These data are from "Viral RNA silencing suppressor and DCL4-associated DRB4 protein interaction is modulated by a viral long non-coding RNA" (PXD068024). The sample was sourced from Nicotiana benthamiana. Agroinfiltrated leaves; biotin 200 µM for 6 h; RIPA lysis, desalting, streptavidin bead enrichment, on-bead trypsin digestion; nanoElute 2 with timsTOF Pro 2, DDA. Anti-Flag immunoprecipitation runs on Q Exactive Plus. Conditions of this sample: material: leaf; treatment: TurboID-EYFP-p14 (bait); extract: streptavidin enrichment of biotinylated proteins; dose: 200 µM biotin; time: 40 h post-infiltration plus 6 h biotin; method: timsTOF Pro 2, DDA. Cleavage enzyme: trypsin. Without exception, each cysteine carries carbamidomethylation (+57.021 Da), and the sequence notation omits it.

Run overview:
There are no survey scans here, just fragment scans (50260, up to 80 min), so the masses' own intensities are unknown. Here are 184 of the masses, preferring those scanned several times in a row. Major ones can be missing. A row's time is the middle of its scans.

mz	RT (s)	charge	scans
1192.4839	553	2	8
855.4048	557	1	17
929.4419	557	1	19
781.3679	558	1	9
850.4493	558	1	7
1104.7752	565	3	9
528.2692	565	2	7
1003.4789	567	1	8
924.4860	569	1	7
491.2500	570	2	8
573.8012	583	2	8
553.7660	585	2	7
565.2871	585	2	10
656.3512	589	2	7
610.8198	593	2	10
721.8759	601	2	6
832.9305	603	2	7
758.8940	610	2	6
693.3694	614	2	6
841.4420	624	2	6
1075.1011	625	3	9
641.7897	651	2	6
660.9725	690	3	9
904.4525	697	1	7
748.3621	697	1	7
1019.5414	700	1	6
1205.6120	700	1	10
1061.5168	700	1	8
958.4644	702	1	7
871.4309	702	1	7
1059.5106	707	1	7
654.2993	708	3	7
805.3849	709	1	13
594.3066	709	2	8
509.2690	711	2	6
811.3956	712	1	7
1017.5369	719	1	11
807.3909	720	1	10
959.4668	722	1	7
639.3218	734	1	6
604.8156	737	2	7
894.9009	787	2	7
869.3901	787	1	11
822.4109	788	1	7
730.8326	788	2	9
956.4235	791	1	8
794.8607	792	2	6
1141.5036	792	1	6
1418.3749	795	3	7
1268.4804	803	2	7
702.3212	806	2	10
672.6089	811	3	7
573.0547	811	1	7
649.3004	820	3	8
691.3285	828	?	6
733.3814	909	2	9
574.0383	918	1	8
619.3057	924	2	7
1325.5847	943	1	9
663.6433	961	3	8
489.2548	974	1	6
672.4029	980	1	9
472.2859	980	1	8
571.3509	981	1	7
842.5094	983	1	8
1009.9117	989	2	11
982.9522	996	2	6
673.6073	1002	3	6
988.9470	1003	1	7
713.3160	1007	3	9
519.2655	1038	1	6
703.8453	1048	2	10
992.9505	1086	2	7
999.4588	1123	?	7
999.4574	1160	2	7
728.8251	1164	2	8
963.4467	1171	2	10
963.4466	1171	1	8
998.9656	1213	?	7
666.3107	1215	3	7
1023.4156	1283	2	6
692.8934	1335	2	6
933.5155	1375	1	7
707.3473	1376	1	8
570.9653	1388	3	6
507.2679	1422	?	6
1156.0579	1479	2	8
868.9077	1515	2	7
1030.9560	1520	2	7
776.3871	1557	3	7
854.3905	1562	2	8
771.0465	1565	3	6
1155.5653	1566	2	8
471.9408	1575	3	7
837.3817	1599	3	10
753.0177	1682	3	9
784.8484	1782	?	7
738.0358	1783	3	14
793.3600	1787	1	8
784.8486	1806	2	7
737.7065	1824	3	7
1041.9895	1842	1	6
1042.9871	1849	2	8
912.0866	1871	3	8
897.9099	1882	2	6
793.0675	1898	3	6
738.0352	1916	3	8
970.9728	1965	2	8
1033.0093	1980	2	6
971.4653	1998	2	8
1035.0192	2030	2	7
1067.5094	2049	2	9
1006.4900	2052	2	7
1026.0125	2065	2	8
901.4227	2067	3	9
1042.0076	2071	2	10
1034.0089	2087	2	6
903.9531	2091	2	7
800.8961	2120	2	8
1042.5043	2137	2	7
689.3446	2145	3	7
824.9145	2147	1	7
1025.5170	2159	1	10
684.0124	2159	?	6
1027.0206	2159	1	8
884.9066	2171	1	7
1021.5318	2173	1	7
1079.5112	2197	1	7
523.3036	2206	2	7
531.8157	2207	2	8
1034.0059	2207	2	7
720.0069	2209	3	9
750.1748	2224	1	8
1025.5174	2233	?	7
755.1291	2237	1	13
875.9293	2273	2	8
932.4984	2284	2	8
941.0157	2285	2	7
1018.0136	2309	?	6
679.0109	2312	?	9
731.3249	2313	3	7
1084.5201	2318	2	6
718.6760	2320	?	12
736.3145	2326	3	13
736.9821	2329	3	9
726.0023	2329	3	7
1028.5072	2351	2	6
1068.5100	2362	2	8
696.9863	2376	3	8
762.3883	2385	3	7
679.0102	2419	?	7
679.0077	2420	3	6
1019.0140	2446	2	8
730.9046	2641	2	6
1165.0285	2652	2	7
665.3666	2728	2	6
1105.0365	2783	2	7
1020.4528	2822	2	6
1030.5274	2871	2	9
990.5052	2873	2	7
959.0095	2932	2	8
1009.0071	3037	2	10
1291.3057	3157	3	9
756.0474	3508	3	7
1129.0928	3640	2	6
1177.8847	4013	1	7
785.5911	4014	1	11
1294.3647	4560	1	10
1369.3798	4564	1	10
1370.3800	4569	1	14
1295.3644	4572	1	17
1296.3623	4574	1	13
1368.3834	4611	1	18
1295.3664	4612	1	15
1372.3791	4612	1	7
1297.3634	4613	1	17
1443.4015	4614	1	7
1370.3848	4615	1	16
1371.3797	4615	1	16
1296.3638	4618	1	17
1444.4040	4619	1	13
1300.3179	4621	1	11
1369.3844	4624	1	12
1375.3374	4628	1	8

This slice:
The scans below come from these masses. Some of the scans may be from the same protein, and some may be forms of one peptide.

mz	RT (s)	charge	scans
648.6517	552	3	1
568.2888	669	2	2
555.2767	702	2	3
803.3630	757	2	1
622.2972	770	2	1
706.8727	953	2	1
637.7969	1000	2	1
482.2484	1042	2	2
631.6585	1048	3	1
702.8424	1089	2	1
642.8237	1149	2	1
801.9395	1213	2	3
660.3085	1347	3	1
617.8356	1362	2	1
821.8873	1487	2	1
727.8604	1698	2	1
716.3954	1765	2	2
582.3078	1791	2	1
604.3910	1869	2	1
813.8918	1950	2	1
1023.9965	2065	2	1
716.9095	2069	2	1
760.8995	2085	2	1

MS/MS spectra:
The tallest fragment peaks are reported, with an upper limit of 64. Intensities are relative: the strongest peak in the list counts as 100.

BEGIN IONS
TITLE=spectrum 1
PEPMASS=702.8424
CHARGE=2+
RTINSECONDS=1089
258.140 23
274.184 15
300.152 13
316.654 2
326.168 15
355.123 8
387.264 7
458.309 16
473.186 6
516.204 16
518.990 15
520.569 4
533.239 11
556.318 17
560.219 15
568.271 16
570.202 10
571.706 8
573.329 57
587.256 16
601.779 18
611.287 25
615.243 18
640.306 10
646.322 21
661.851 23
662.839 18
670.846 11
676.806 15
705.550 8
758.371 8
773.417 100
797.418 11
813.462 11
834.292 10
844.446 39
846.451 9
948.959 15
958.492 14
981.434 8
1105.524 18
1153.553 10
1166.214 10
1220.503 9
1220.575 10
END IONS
Annotation:
274.184,y2
387.264,y3
458.309,y4
573.329,y5
773.417,y7
844.446,y8
958.492,y9
1105.524,y10
1220.575,y11
300.152,b3
556.318,y5-NH3
601.779,y11-H2O²⁺
568.271,b6-CH4SO
615.243,b6-NH3
Top hit: ALDM(ox)NAAEDAIVR
Confidence: high
Protein: Thiamine thiazole synthase, chloroplastic (LOC104224143, A0A1U7WHB6, Nicotiana sylvestris)

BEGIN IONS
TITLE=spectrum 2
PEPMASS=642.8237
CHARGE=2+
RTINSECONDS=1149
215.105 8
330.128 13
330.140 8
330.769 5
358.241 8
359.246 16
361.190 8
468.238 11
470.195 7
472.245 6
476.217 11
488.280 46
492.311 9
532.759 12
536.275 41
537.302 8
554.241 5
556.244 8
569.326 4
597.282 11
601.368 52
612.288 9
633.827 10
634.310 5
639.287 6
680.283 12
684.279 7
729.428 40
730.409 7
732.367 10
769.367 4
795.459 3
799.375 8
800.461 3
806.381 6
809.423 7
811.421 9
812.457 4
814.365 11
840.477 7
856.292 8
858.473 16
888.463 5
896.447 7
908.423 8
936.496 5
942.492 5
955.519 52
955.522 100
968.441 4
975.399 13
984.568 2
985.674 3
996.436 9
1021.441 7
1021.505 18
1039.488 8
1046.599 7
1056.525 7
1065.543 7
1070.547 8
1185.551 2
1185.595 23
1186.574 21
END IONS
Annotation:
359.246,y3
488.280,y4
601.368,y5
729.428,y6
858.473,y7
955.522,y8
1070.547,y9
1185.595,y10
215.105,b2
330.128,b3
684.279,b6
633.827,parent-H2O²⁺
634.310,parent-NH3²⁺
Top hit: VDDPEQLEAIR
Confidence: high
Protein: ACT domain-containing protein ACR (LOC104214779, A0A1U7VCY6, Nicotiana sylvestris)

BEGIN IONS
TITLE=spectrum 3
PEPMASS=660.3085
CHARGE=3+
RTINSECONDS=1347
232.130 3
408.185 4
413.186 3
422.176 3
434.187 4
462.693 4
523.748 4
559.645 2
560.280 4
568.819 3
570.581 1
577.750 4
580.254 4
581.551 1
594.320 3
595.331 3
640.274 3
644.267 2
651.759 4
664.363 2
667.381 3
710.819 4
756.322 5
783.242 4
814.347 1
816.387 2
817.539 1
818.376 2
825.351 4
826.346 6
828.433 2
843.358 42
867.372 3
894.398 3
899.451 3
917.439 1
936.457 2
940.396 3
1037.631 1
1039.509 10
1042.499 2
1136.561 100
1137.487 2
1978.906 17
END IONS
Annotation:
664.363,y6
1039.509,y9
1136.561,y10
756.322,b7
843.358,b8
422.176,b8²⁺
940.396,b9
867.372,b16²⁺
560.280,y10-NH3²⁺
825.351,b8-H2O
1978.906,parent
Top hit: RPTNDDGSPPDYAAEFVK
Confidence: fairly high
Protein: 5-oxoprolinase (LOC107803589, A0A1S4B1K7, Nicotiana tabacum)

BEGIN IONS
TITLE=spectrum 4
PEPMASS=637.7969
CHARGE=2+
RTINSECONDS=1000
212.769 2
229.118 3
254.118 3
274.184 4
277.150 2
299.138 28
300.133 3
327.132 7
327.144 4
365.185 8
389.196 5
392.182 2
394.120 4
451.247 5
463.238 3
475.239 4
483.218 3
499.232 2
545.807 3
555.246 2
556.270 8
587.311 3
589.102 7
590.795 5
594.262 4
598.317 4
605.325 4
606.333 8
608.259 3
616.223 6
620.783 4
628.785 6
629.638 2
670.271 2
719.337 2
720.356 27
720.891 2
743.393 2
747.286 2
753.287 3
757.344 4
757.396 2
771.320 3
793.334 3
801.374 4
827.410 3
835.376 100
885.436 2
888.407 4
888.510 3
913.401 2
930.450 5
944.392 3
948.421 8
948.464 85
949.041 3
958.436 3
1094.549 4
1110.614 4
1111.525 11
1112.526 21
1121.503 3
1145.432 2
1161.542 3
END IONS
Annotation:
274.184,y2
605.325,y5
720.356,y6
835.376,y7
948.464,y8
1111.525,y9
556.270,y9²⁺
327.132,b2
555.246,b4
670.271,b5
771.320,b6
587.311,y5-H2O
930.450,y8-H2O
299.138,a2
628.785,parent-H2O²⁺
229.118,internal LD
392.182,internal YLD
Top hit: YYLDDTTEVR
Confidence: high
Protein: alpha,alpha-trehalose-phosphate synthase (UDP-forming) (LOC104249450, A0A1U7YJB0, Nicotiana sylvestris)

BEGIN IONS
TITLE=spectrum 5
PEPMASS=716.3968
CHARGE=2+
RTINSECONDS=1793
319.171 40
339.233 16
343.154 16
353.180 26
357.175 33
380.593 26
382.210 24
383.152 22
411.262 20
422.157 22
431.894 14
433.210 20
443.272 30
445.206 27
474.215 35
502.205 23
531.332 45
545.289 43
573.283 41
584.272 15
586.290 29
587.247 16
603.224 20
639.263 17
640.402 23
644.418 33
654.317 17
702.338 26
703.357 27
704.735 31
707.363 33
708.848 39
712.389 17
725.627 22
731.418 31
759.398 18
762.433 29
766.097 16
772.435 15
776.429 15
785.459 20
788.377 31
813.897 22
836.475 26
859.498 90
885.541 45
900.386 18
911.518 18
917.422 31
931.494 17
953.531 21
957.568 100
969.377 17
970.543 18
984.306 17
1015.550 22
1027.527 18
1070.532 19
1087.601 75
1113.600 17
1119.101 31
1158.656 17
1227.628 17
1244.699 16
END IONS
Annotation:
319.171,y3
531.332,y5
644.418,y6
859.498,y8
1087.601,y10
1158.656,y11
474.215,b5
573.283,b6
788.377,b8
1113.600,b11
545.289,a6
357.175,internal EVQ
Top hit: TTAAEVQSLLVSGR
Confidence: high
Protein: Protein transport protein sec16 (LOC104227816, A0A1U7WER1, Nicotiana sylvestris)

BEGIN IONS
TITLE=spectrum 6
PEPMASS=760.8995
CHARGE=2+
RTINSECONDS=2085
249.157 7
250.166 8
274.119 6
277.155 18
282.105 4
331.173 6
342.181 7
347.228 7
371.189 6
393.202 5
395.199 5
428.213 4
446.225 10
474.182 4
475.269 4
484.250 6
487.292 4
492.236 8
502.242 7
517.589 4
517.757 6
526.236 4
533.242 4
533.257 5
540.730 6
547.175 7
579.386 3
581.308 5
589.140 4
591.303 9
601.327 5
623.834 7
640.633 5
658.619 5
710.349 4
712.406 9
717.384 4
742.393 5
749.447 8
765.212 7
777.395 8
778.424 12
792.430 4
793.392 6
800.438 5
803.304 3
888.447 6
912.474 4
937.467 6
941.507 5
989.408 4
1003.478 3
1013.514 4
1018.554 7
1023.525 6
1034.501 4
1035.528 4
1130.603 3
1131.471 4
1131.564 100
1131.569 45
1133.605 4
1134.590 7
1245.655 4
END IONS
Annotation:
446.225,y4
533.257,y5
937.467,y9
517.757,y10²⁺
1131.569,y11
277.155,b2
487.292,b4
428.213,y4-H2O
249.157,a2
Top hit: IYIPPGSFLSPSDK
Confidence: fairly high
Protein: 5-oxoprolinase (LOC107803589, A0A1S4B1K7, Nicotiana tabacum)

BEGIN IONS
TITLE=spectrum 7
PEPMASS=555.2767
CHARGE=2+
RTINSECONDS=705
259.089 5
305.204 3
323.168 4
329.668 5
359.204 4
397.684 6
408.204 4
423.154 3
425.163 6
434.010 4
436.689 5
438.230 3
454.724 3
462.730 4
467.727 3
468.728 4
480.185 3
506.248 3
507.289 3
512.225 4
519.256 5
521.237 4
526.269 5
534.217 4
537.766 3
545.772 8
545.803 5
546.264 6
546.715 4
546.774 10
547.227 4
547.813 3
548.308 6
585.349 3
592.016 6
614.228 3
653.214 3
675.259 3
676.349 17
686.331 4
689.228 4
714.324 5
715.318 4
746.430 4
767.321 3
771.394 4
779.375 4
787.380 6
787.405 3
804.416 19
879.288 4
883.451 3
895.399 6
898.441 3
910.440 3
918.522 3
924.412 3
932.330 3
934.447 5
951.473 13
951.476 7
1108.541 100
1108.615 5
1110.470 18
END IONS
Annotation:
676.349,y6
804.416,y7
951.476,y8
329.668,y6-H2O²⁺
787.380,y7-NH3
934.447,y8-NH3
467.727,y8-NH3²⁺
675.259,b6-NH3
546.264,parent-H2O²⁺
546.774,parent-NH3²⁺
Top hit: GTFQEEGITK
Confidence: medium
Protein: 5-oxoprolinase (LOC107803589, A0A1S4B1K7, Nicotiana tabacum), if the peptide is right

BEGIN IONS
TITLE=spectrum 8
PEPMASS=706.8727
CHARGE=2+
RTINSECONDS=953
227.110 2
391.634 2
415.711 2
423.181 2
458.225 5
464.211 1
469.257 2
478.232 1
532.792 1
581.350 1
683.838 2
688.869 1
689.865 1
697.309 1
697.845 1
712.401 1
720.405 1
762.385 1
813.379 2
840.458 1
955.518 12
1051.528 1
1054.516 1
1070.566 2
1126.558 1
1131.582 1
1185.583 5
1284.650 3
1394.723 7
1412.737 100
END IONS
Relative to scan 2, the neutral mass is about 128.10 Da heavier. Shared peaks include scan 2's y8, y9 and y10. Moved by the same mass: scan 2's b3 to 458.225 (b4 here).
Annotation:
955.518,y8
1070.566,y9
1185.583,y10
1284.650,y11
458.225,b4
1054.516,b9
712.401,y6-NH3
840.458,y7-H2O
469.257,y8-H2O²⁺
Top hit: KVDDPEQLEAIR
Confidence: fairly high
Protein: ACT domain-containing protein ACR (LOC104214779, A0A1U7VCY6, Nicotiana sylvestris)

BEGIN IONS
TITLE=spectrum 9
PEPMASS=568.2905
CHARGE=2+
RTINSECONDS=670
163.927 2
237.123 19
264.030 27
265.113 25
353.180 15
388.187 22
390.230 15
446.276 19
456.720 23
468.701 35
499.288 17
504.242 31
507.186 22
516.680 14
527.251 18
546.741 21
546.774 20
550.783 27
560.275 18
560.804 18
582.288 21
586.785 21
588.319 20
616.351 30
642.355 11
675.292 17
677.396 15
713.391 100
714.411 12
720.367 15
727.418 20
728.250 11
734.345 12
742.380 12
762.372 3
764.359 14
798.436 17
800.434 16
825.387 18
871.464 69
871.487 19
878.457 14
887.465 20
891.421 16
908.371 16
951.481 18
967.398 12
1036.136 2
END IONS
Annotation:
616.351,y5
713.391,y6
800.434,y7
871.464,y8
265.113,b2
237.123,a2
Top hit: TYASPEAIQR
Confidence: fairly high
Protein: Protein transport protein sec16 (LOC104227816, A0A1U7WER1, Nicotiana sylvestris)

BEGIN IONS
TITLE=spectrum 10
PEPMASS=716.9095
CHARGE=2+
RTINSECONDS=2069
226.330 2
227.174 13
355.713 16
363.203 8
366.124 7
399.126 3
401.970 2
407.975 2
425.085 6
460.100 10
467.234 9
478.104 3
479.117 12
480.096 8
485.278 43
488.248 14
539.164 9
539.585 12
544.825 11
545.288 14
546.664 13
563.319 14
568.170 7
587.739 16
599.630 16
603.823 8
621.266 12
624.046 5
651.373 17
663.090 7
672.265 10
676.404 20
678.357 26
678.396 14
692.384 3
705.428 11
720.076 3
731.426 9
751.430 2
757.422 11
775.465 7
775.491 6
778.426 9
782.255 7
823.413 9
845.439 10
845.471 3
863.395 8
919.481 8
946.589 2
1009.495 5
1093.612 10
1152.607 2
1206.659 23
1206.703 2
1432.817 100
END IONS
Annotation:
363.203,y3
563.319,y5
676.404,y6
775.465,y7
1206.659,y12
603.823,y12²⁺
227.174,b2
488.248,b5
757.422,b8
651.373,y13-H2O²⁺
1432.817,parent
Top hit: ILGGM(ox)GIVILSTSR
Confidence: fairly high
Protein: Small ribosomal subunit protein uS8c (rps8, Q3C1M0, Nicotiana sylvestris)

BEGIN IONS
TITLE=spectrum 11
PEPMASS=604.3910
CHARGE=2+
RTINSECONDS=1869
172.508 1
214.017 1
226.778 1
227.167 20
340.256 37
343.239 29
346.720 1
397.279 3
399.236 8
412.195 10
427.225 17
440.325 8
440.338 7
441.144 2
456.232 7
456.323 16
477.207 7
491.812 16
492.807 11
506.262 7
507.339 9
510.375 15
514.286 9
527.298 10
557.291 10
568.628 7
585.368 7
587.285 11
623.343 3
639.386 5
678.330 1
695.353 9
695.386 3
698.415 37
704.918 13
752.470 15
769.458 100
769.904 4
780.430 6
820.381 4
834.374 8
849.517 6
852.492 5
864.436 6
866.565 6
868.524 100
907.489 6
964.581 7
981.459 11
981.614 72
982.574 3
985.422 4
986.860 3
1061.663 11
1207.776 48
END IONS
Annotation:
343.239,y3
456.323,y4
698.415,y6
769.458,y7
868.524,y8
981.614,y9
340.256,b3
510.375,b5
752.470,b7
1061.663,b10
964.581,y9-NH3
1207.776,parent
397.279,internal IIVA
Top hit: IIIVANQLPVK
Confidence: high
Protein: alpha,alpha-trehalose-phosphate synthase (UDP-forming) (LOC104249450, A0A1U7YJB0, Nicotiana sylvestris)

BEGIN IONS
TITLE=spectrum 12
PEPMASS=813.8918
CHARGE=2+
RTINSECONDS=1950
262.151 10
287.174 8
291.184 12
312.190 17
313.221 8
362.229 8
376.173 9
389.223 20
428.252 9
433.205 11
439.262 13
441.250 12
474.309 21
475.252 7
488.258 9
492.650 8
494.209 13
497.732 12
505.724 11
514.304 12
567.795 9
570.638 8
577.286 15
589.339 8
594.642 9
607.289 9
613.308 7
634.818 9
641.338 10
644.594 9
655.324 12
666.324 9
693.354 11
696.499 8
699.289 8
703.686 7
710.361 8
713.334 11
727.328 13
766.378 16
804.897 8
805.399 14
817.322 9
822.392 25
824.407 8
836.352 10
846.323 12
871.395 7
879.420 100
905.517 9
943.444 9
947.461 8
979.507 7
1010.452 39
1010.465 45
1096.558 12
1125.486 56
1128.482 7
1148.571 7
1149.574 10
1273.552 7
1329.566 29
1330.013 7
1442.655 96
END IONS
Annotation:
262.151,y2
577.286,y5
822.392,y8
879.420,y9
1010.452,y10
505.724,y10²⁺
1125.486,y11
1329.566,y13
1442.655,y14
805.399,b8
804.897,parent-H2O²⁺
433.205,internal IGFD
Top hit: ALIGFDMGGTSTDVSR
Confidence: high
Protein: 5-oxoprolinase (LOC107803589, A0A1S4B1K7, Nicotiana tabacum)

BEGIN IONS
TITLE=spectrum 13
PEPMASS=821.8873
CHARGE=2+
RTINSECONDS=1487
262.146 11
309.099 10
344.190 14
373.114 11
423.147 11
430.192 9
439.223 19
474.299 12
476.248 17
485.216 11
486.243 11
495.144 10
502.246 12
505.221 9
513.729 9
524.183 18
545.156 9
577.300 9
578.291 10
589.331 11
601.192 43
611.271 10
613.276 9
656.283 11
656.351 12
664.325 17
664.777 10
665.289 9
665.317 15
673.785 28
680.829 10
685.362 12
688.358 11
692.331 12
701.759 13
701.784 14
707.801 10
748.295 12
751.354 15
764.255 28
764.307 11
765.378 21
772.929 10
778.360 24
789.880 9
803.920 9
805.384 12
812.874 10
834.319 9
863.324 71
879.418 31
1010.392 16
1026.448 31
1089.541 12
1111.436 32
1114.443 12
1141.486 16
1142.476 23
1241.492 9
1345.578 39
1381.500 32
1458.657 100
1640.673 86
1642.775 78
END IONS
Relative to scan 12, the neutral mass is about 15.99 Da heavier. The peaks in common include scan 12's y2, y5 and y9. Moved by the same mass, divided by the ion's charge: scan 12's y10 to 1026.448, y10²⁺ to 513.729, y11 to 1141.486, y13 to 1345.578, y14 to 1458.657.
Annotation:
262.146,y2
476.248,y4
577.300,y5
664.325,y6
765.378,y7
879.418,y9
1026.448,y10
513.729,y10²⁺
1141.486,y11
1345.578,y13
1458.657,y14
344.190,y3-NH3
805.384,y8-NH3
505.221,y10-NH3²⁺
664.777,y13-NH3²⁺
812.874,parent-H2O²⁺
1642.775,parent
Top hit: ALIGFDM(ox)GGTSTDVSR
Confidence: high
Protein: 5-oxoprolinase (LOC107803589, A0A1S4B1K7, Nicotiana tabacum)

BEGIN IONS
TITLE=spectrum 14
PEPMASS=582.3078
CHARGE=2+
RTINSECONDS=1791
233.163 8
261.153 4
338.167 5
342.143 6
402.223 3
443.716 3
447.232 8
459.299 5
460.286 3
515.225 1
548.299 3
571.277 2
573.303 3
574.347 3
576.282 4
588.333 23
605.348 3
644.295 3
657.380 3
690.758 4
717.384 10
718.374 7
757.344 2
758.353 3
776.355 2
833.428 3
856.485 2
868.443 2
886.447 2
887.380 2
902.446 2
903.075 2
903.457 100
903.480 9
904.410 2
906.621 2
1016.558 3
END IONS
Annotation:
459.299,y5
588.333,y6
717.384,y7
903.457,y8
1016.558,y9
447.232,b3
576.282,b4
904.410,b8
886.447,y8-NH3
443.716,y8-NH3²⁺
233.163,a2
573.303,parent-H2O²⁺
Top hit: FIWEEGAAIK
Confidence: high
Protein: 5-oxoprolinase (LOC107803589, A0A1S4B1K7, Nicotiana tabacum)

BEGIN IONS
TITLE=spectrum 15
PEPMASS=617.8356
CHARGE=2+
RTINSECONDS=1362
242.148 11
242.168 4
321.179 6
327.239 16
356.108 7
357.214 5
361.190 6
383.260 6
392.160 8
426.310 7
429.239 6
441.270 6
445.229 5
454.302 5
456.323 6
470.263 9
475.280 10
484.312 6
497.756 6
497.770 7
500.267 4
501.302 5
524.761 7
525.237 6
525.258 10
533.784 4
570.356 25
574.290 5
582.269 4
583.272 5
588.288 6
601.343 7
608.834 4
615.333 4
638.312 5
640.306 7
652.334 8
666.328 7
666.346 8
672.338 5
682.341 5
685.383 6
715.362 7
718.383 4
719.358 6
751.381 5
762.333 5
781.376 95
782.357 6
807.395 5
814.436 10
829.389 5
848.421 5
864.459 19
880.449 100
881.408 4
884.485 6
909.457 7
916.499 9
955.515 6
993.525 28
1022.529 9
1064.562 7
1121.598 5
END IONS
Annotation:
666.346,y6
781.376,y7
880.449,y8
993.525,y9
1064.562,y10
1121.598,y11
242.148,b3
454.302,b5
501.302,y5-CH4SO
426.310,a5
608.834,parent-H2O²⁺
Top hit: LGALVDTM(ox)SALK
Confidence: high
Protein: ACT domain-containing protein ACR (LOC104214779, A0A1U7VCY6, Nicotiana sylvestris)

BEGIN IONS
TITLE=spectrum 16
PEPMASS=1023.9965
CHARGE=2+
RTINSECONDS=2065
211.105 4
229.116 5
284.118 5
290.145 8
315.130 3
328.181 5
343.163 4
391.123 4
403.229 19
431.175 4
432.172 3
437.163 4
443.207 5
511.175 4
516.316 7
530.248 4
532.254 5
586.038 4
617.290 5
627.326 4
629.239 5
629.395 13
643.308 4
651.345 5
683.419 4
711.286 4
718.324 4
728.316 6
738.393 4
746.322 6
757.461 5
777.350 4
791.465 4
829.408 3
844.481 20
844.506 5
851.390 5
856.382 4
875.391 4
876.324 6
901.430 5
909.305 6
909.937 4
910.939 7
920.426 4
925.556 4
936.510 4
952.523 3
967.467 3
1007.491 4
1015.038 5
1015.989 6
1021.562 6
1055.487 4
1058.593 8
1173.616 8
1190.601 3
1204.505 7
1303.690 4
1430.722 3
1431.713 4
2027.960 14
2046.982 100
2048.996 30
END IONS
Annotation:
290.145,y2
403.229,y3
516.316,y4
629.395,y5
757.461,y6
844.481,y7
1058.593,y9
1173.616,y10
651.345,y11²⁺
1430.722,y12
909.937,y16²⁺
229.116,b2
328.181,b3
443.207,b4
530.248,b5
617.290,b6
746.322,b7
925.556,y8-H2O
851.390,y15-H2O²⁺
901.430,y16-NH3²⁺
211.105,b2-H2O
728.316,b7-H2O
856.382,b8-H2O
718.324,a7
2046.982,parent
431.175,internal EVDS
432.172,internal SSEQ
1431.713,y12 13C
Top hit: VEVDSSEQDDVSQLLLDR
Confidence: high
Protein: alpha,alpha-trehalose-phosphate synthase (UDP-forming) (LOC104249450, A0A1U7YJB0, Nicotiana sylvestris)

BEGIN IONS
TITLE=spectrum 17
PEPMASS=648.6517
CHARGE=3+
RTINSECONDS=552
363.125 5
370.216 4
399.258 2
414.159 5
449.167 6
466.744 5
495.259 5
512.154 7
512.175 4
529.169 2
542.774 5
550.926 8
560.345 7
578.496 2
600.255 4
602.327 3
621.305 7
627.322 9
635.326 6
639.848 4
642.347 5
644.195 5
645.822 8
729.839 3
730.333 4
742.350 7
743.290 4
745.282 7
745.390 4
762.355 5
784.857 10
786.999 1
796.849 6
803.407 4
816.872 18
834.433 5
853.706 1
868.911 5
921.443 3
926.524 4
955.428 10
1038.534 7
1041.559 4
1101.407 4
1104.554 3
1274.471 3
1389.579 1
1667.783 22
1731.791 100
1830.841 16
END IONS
Annotation:
560.345,y5
466.744,y9²⁺
495.259,y10²⁺
1104.554,y11
621.305,y12²⁺
729.839,y14²⁺
816.872,y16²⁺
1731.791,y17
1830.841,y18
399.258,b4
955.428,b9
1667.783,y17-CH4SO
627.322,parent-CH4SO³⁺
Top hit: IVVSSCGHDGPM(ox)GATGVKR
Confidence: high
Protein: Thiamine thiazole synthase, chloroplastic (LOC104224143, A0A1U7WHB6, Nicotiana sylvestris)

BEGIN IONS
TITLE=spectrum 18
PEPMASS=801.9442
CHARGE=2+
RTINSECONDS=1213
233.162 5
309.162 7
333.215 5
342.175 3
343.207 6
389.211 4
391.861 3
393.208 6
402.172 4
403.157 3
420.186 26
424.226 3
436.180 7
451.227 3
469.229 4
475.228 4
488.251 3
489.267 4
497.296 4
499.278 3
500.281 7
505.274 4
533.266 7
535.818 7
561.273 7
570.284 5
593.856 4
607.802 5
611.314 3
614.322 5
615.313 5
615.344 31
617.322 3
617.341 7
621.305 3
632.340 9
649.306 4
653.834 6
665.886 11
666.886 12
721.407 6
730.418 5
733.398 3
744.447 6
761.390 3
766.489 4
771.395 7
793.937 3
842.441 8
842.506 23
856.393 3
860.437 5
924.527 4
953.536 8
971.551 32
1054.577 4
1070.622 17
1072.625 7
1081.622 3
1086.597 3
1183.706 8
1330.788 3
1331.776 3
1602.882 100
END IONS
Annotation:
333.215,y3
615.344,y6
842.506,y8
971.551,y9
1070.622,y10
535.818,y10²⁺
1183.706,y11
1330.788,y12
665.886,y12²⁺
420.186,b4
533.266,b5
632.340,b6
761.390,b7
860.437,b8
500.281,y5-H2O
953.536,y9-H2O
721.407,y13-NH3²⁺
402.172,b4-H2O
403.157,b4-NH3
614.322,b6-H2O
615.313,b6-NH3
842.441,b8-H2O
505.274,a5
1602.882,parent
489.267,internal FIVE
Top hit: SGQFIVEVKPQGVSK
Confidence: high
Protein: alpha,alpha-trehalose-phosphate synthase (UDP-forming) (LOC104249450, A0A1U7YJB0, Nicotiana sylvestris)

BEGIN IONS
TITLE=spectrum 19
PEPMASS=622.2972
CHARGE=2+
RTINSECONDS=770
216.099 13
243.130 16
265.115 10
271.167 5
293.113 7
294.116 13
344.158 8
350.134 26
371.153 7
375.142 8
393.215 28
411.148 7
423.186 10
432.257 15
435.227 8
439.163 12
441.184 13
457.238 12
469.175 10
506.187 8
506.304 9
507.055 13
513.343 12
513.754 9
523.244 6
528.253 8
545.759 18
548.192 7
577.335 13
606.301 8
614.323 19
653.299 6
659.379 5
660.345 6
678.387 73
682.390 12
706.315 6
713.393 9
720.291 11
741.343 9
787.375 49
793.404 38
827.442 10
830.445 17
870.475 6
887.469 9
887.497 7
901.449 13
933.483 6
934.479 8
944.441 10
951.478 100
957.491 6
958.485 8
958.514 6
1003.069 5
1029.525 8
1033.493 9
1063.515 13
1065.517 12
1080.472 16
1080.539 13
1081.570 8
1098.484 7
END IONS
Annotation:
393.215,y3
506.304,y4
577.335,y5
678.387,y6
793.404,y7
951.478,y9
1080.539,y10
293.113,b2
350.134,b3
933.483,y9-H2O
1063.515,y10-NH3
548.192,b5-H2O
720.291,b7-H2O
265.115,a2
Top hit: YEGTDTAIM(ox)VK
Confidence: high
Protein: 5-oxoprolinase (LOC107803589, A0A1S4B1K7, Nicotiana tabacum)

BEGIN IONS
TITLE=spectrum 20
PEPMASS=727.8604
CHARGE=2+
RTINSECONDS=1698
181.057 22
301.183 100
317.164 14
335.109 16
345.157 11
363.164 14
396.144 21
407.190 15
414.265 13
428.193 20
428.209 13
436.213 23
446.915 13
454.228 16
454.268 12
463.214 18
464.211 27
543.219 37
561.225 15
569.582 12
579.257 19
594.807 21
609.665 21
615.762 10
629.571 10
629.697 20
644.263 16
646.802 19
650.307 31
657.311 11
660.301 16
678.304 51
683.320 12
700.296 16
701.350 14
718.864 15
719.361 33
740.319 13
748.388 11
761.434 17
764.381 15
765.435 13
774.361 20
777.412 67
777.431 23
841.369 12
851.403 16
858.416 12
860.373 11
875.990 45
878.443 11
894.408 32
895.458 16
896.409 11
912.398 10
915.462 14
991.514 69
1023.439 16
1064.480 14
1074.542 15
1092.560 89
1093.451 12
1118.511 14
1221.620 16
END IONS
Annotation:
301.183,y3
414.265,y4
777.412,y7
991.514,y9
1092.560,y10
363.164,b4
464.211,b5
678.304,b7
841.369,b8
912.398,b9
1074.542,y10-H2O
1221.620,y11-H2O
345.157,b4-H2O
561.225,b6-H2O
660.301,b7-H2O
894.408,b9-H2O
1023.439,b10-H2O
436.213,a5
650.307,a7
718.864,parent-H2O²⁺
719.361,parent-NH3²⁺
407.190,internal GTFT
463.214,internal FTDV
Top hit: GGTFTDVYAEIPGK
Confidence: high
Protein: 5-oxoprolinase (LOC107803589, A0A1S4B1K7, Nicotiana tabacum)

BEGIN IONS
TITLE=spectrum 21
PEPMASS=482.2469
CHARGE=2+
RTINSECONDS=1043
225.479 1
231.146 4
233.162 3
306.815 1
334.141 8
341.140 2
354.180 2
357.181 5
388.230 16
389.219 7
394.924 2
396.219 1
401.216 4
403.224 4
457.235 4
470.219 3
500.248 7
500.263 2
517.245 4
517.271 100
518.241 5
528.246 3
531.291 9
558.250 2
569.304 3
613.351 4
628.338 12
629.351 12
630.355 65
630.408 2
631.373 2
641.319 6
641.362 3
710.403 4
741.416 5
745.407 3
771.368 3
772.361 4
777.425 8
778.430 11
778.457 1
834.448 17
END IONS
Annotation:
388.230,y3
517.271,y4
630.355,y5
777.425,y6
389.219,y6²⁺
834.448,y7
334.141,b3
500.248,y4-NH3
558.250,b5-H2O
771.368,b7-H2O
772.361,b7-NH3
Top hit: EGFIENVR
Confidence: high
Protein: Small ribosomal subunit protein uS8c (rps8, Q3C1M0, Nicotiana sylvestris)

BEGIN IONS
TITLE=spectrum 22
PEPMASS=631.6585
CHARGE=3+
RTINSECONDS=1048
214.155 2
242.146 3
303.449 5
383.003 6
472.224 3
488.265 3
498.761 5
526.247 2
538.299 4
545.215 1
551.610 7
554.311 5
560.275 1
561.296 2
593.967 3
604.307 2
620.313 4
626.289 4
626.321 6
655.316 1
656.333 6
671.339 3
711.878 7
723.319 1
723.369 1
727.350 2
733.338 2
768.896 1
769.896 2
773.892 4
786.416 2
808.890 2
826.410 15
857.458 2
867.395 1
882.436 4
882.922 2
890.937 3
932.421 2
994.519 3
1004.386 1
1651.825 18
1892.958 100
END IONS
Annotation:
488.265,y4
786.416,y7
857.458,y8
994.519,y9
554.311,y10²⁺
711.878,y13²⁺
768.896,y14²⁺
1651.825,y15
826.410,y15²⁺
593.967,y16³⁺
242.146,b2
671.339,b6
882.436,b8-NH3
214.155,a2
1892.958,parent
Top hit: LQDNLSDLHAQVAANQR
Confidence: high
Protein: 5-oxoprolinase (LOC107803589, A0A1S4B1K7, Nicotiana tabacum)

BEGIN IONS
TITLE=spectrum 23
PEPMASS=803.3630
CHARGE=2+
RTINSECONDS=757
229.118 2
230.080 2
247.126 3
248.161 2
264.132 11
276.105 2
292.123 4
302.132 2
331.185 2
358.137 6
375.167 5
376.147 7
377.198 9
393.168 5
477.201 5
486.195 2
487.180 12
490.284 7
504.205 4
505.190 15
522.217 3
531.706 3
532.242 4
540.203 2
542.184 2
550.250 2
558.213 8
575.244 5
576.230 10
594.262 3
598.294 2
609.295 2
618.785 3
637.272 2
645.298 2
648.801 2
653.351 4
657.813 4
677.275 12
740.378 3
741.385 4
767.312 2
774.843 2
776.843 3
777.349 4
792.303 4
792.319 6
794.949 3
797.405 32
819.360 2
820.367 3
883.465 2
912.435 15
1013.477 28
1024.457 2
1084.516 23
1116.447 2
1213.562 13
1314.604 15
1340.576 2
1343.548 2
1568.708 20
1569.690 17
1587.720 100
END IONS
Annotation:
248.161,y2
377.198,y3
490.284,y4
653.351,y5
740.378,y6
797.405,y7
912.435,y8
1013.477,y9
1084.516,y10
1213.562,y11
1314.604,y12
657.813,y12²⁺
522.217,b4
1116.447,b10
648.801,y12-H2O²⁺
375.167,b3-H2O
376.147,b3-NH3
504.205,b4-H2O
505.190,b4-NH3
575.244,b5-H2O
576.230,b5-NH3
677.275,b6-NH3
792.303,b7-NH3
1340.576,b12-H2O
264.132,a2
302.132,internal TEA
Top hit: QYTEATDGSYIETK
Confidence: high
Protein: alpha,alpha-trehalose-phosphate synthase (UDP-forming) (LOC104249450, A0A1U7YJB0, Nicotiana sylvestris)

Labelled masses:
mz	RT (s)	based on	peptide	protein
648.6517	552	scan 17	IVVSSCGHDGPM(ox)GATGVKR	Thiamine thiazole synthase, chloroplastic (A0A1U7WHB6)
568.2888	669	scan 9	TYASPEAIQR	Protein transport protein sec16 (A0A1U7WER1)
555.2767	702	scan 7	GTFQEEGITK (uncertain)	5-oxoprolinase (A0A1S4B1K7), if the peptide is right
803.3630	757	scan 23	QYTEATDGSYIETK	alpha,alpha-trehalose-phosphate synthase (UDP-forming) (A0A1U7YJB0)
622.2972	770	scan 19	YEGTDTAIM(ox)VK	5-oxoprolinase (A0A1S4B1K7)
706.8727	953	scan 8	KVDDPEQLEAIR	ACT domain-containing protein ACR (A0A1U7VCY6)
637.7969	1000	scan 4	YYLDDTTEVR	alpha,alpha-trehalose-phosphate synthase (UDP-forming) (A0A1U7YJB0)
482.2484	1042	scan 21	EGFIENVR	rps8
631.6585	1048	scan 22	LQDNLSDLHAQVAANQR	5-oxoprolinase (A0A1S4B1K7)
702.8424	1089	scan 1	ALDM(ox)NAAEDAIVR	Thiamine thiazole synthase, chloroplastic (A0A1U7WHB6)
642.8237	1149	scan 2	VDDPEQLEAIR	ACT domain-containing protein ACR (A0A1U7VCY6)
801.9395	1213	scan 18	SGQFIVEVKPQGVSK	alpha,alpha-trehalose-phosphate synthase (UDP-forming) (A0A1U7YJB0)
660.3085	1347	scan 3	RPTNDDGSPPDYAAEFVK	5-oxoprolinase (A0A1S4B1K7)
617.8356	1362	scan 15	LGALVDTM(ox)SALK	ACT domain-containing protein ACR (A0A1U7VCY6)
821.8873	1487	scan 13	ALIGFDM(ox)GGTSTDVSR	5-oxoprolinase (A0A1S4B1K7)
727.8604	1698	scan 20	GGTFTDVYAEIPGK	5-oxoprolinase (A0A1S4B1K7)
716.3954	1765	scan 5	TTAAEVQSLLVSGR	Protein transport protein sec16 (A0A1U7WER1)
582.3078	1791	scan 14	FIWEEGAAIK	5-oxoprolinase (A0A1S4B1K7)
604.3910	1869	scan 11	IIIVANQLPVK	alpha,alpha-trehalose-phosphate synthase (UDP-forming) (A0A1U7YJB0)
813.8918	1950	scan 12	ALIGFDMGGTSTDVSR	5-oxoprolinase (A0A1S4B1K7)
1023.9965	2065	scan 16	VEVDSSEQDDVSQLLLDR	alpha,alpha-trehalose-phosphate synthase (UDP-forming) (A0A1U7YJB0)
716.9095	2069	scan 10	ILGGM(ox)GIVILSTSR	rps8
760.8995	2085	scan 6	IYIPPGSFLSPSDK	5-oxoprolinase (A0A1S4B1K7)

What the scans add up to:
- Scans 1 and 17: 2 peptides of Thiamine thiazole synthase, chloroplastic (LOC104224143, A0A1U7WHB6, Nicotiana sylvestris). These scans cover residues 235-253 and 268-280 of its 358 residues.
- Scans 2, 8 and 15: 3 peptides of ACT domain-containing protein ACR (LOC104214779, A0A1U7VCY6, Nicotiana sylvestris). These scans cover residues 104-115 and 147-158 of its 287 residues.
- Scans 3, 6, 12, 13, 14, 19, 20 and 22: 7 peptides of 5-oxoprolinase (LOC107803589, A0A1S4B1K7, Nicotiana tabacum). These scans cover residues 16-29, 317-332, 590-618, 877-886, 923-939 and 1072-1085 of its 1269 residues. Scan 7 may belong here too.
- Scans 4, 11, 16, 18 and 23: 5 peptides of alpha,alpha-trehalose-phosphate synthase (UDP-forming) (LOC104249450, A0A1U7YJB0, Nicotiana sylvestris). These scans cover residues 61-71, 112-129, 689-702, 742-756 and 822-831 of its 849 residues.
- Scans 5 and 9: 2 peptides of Protein transport protein sec16 (LOC104227816, A0A1U7WER1, Nicotiana sylvestris). These scans cover residues 792-805 and 968-977 of its 1481 residues.
- Scans 10 and 21: 2 peptides of Small ribosomal subunit protein uS8c (rps8, Q3C1M0, Nicotiana sylvestris). These scans cover residues 42-49 and 99-112 of its 134 residues.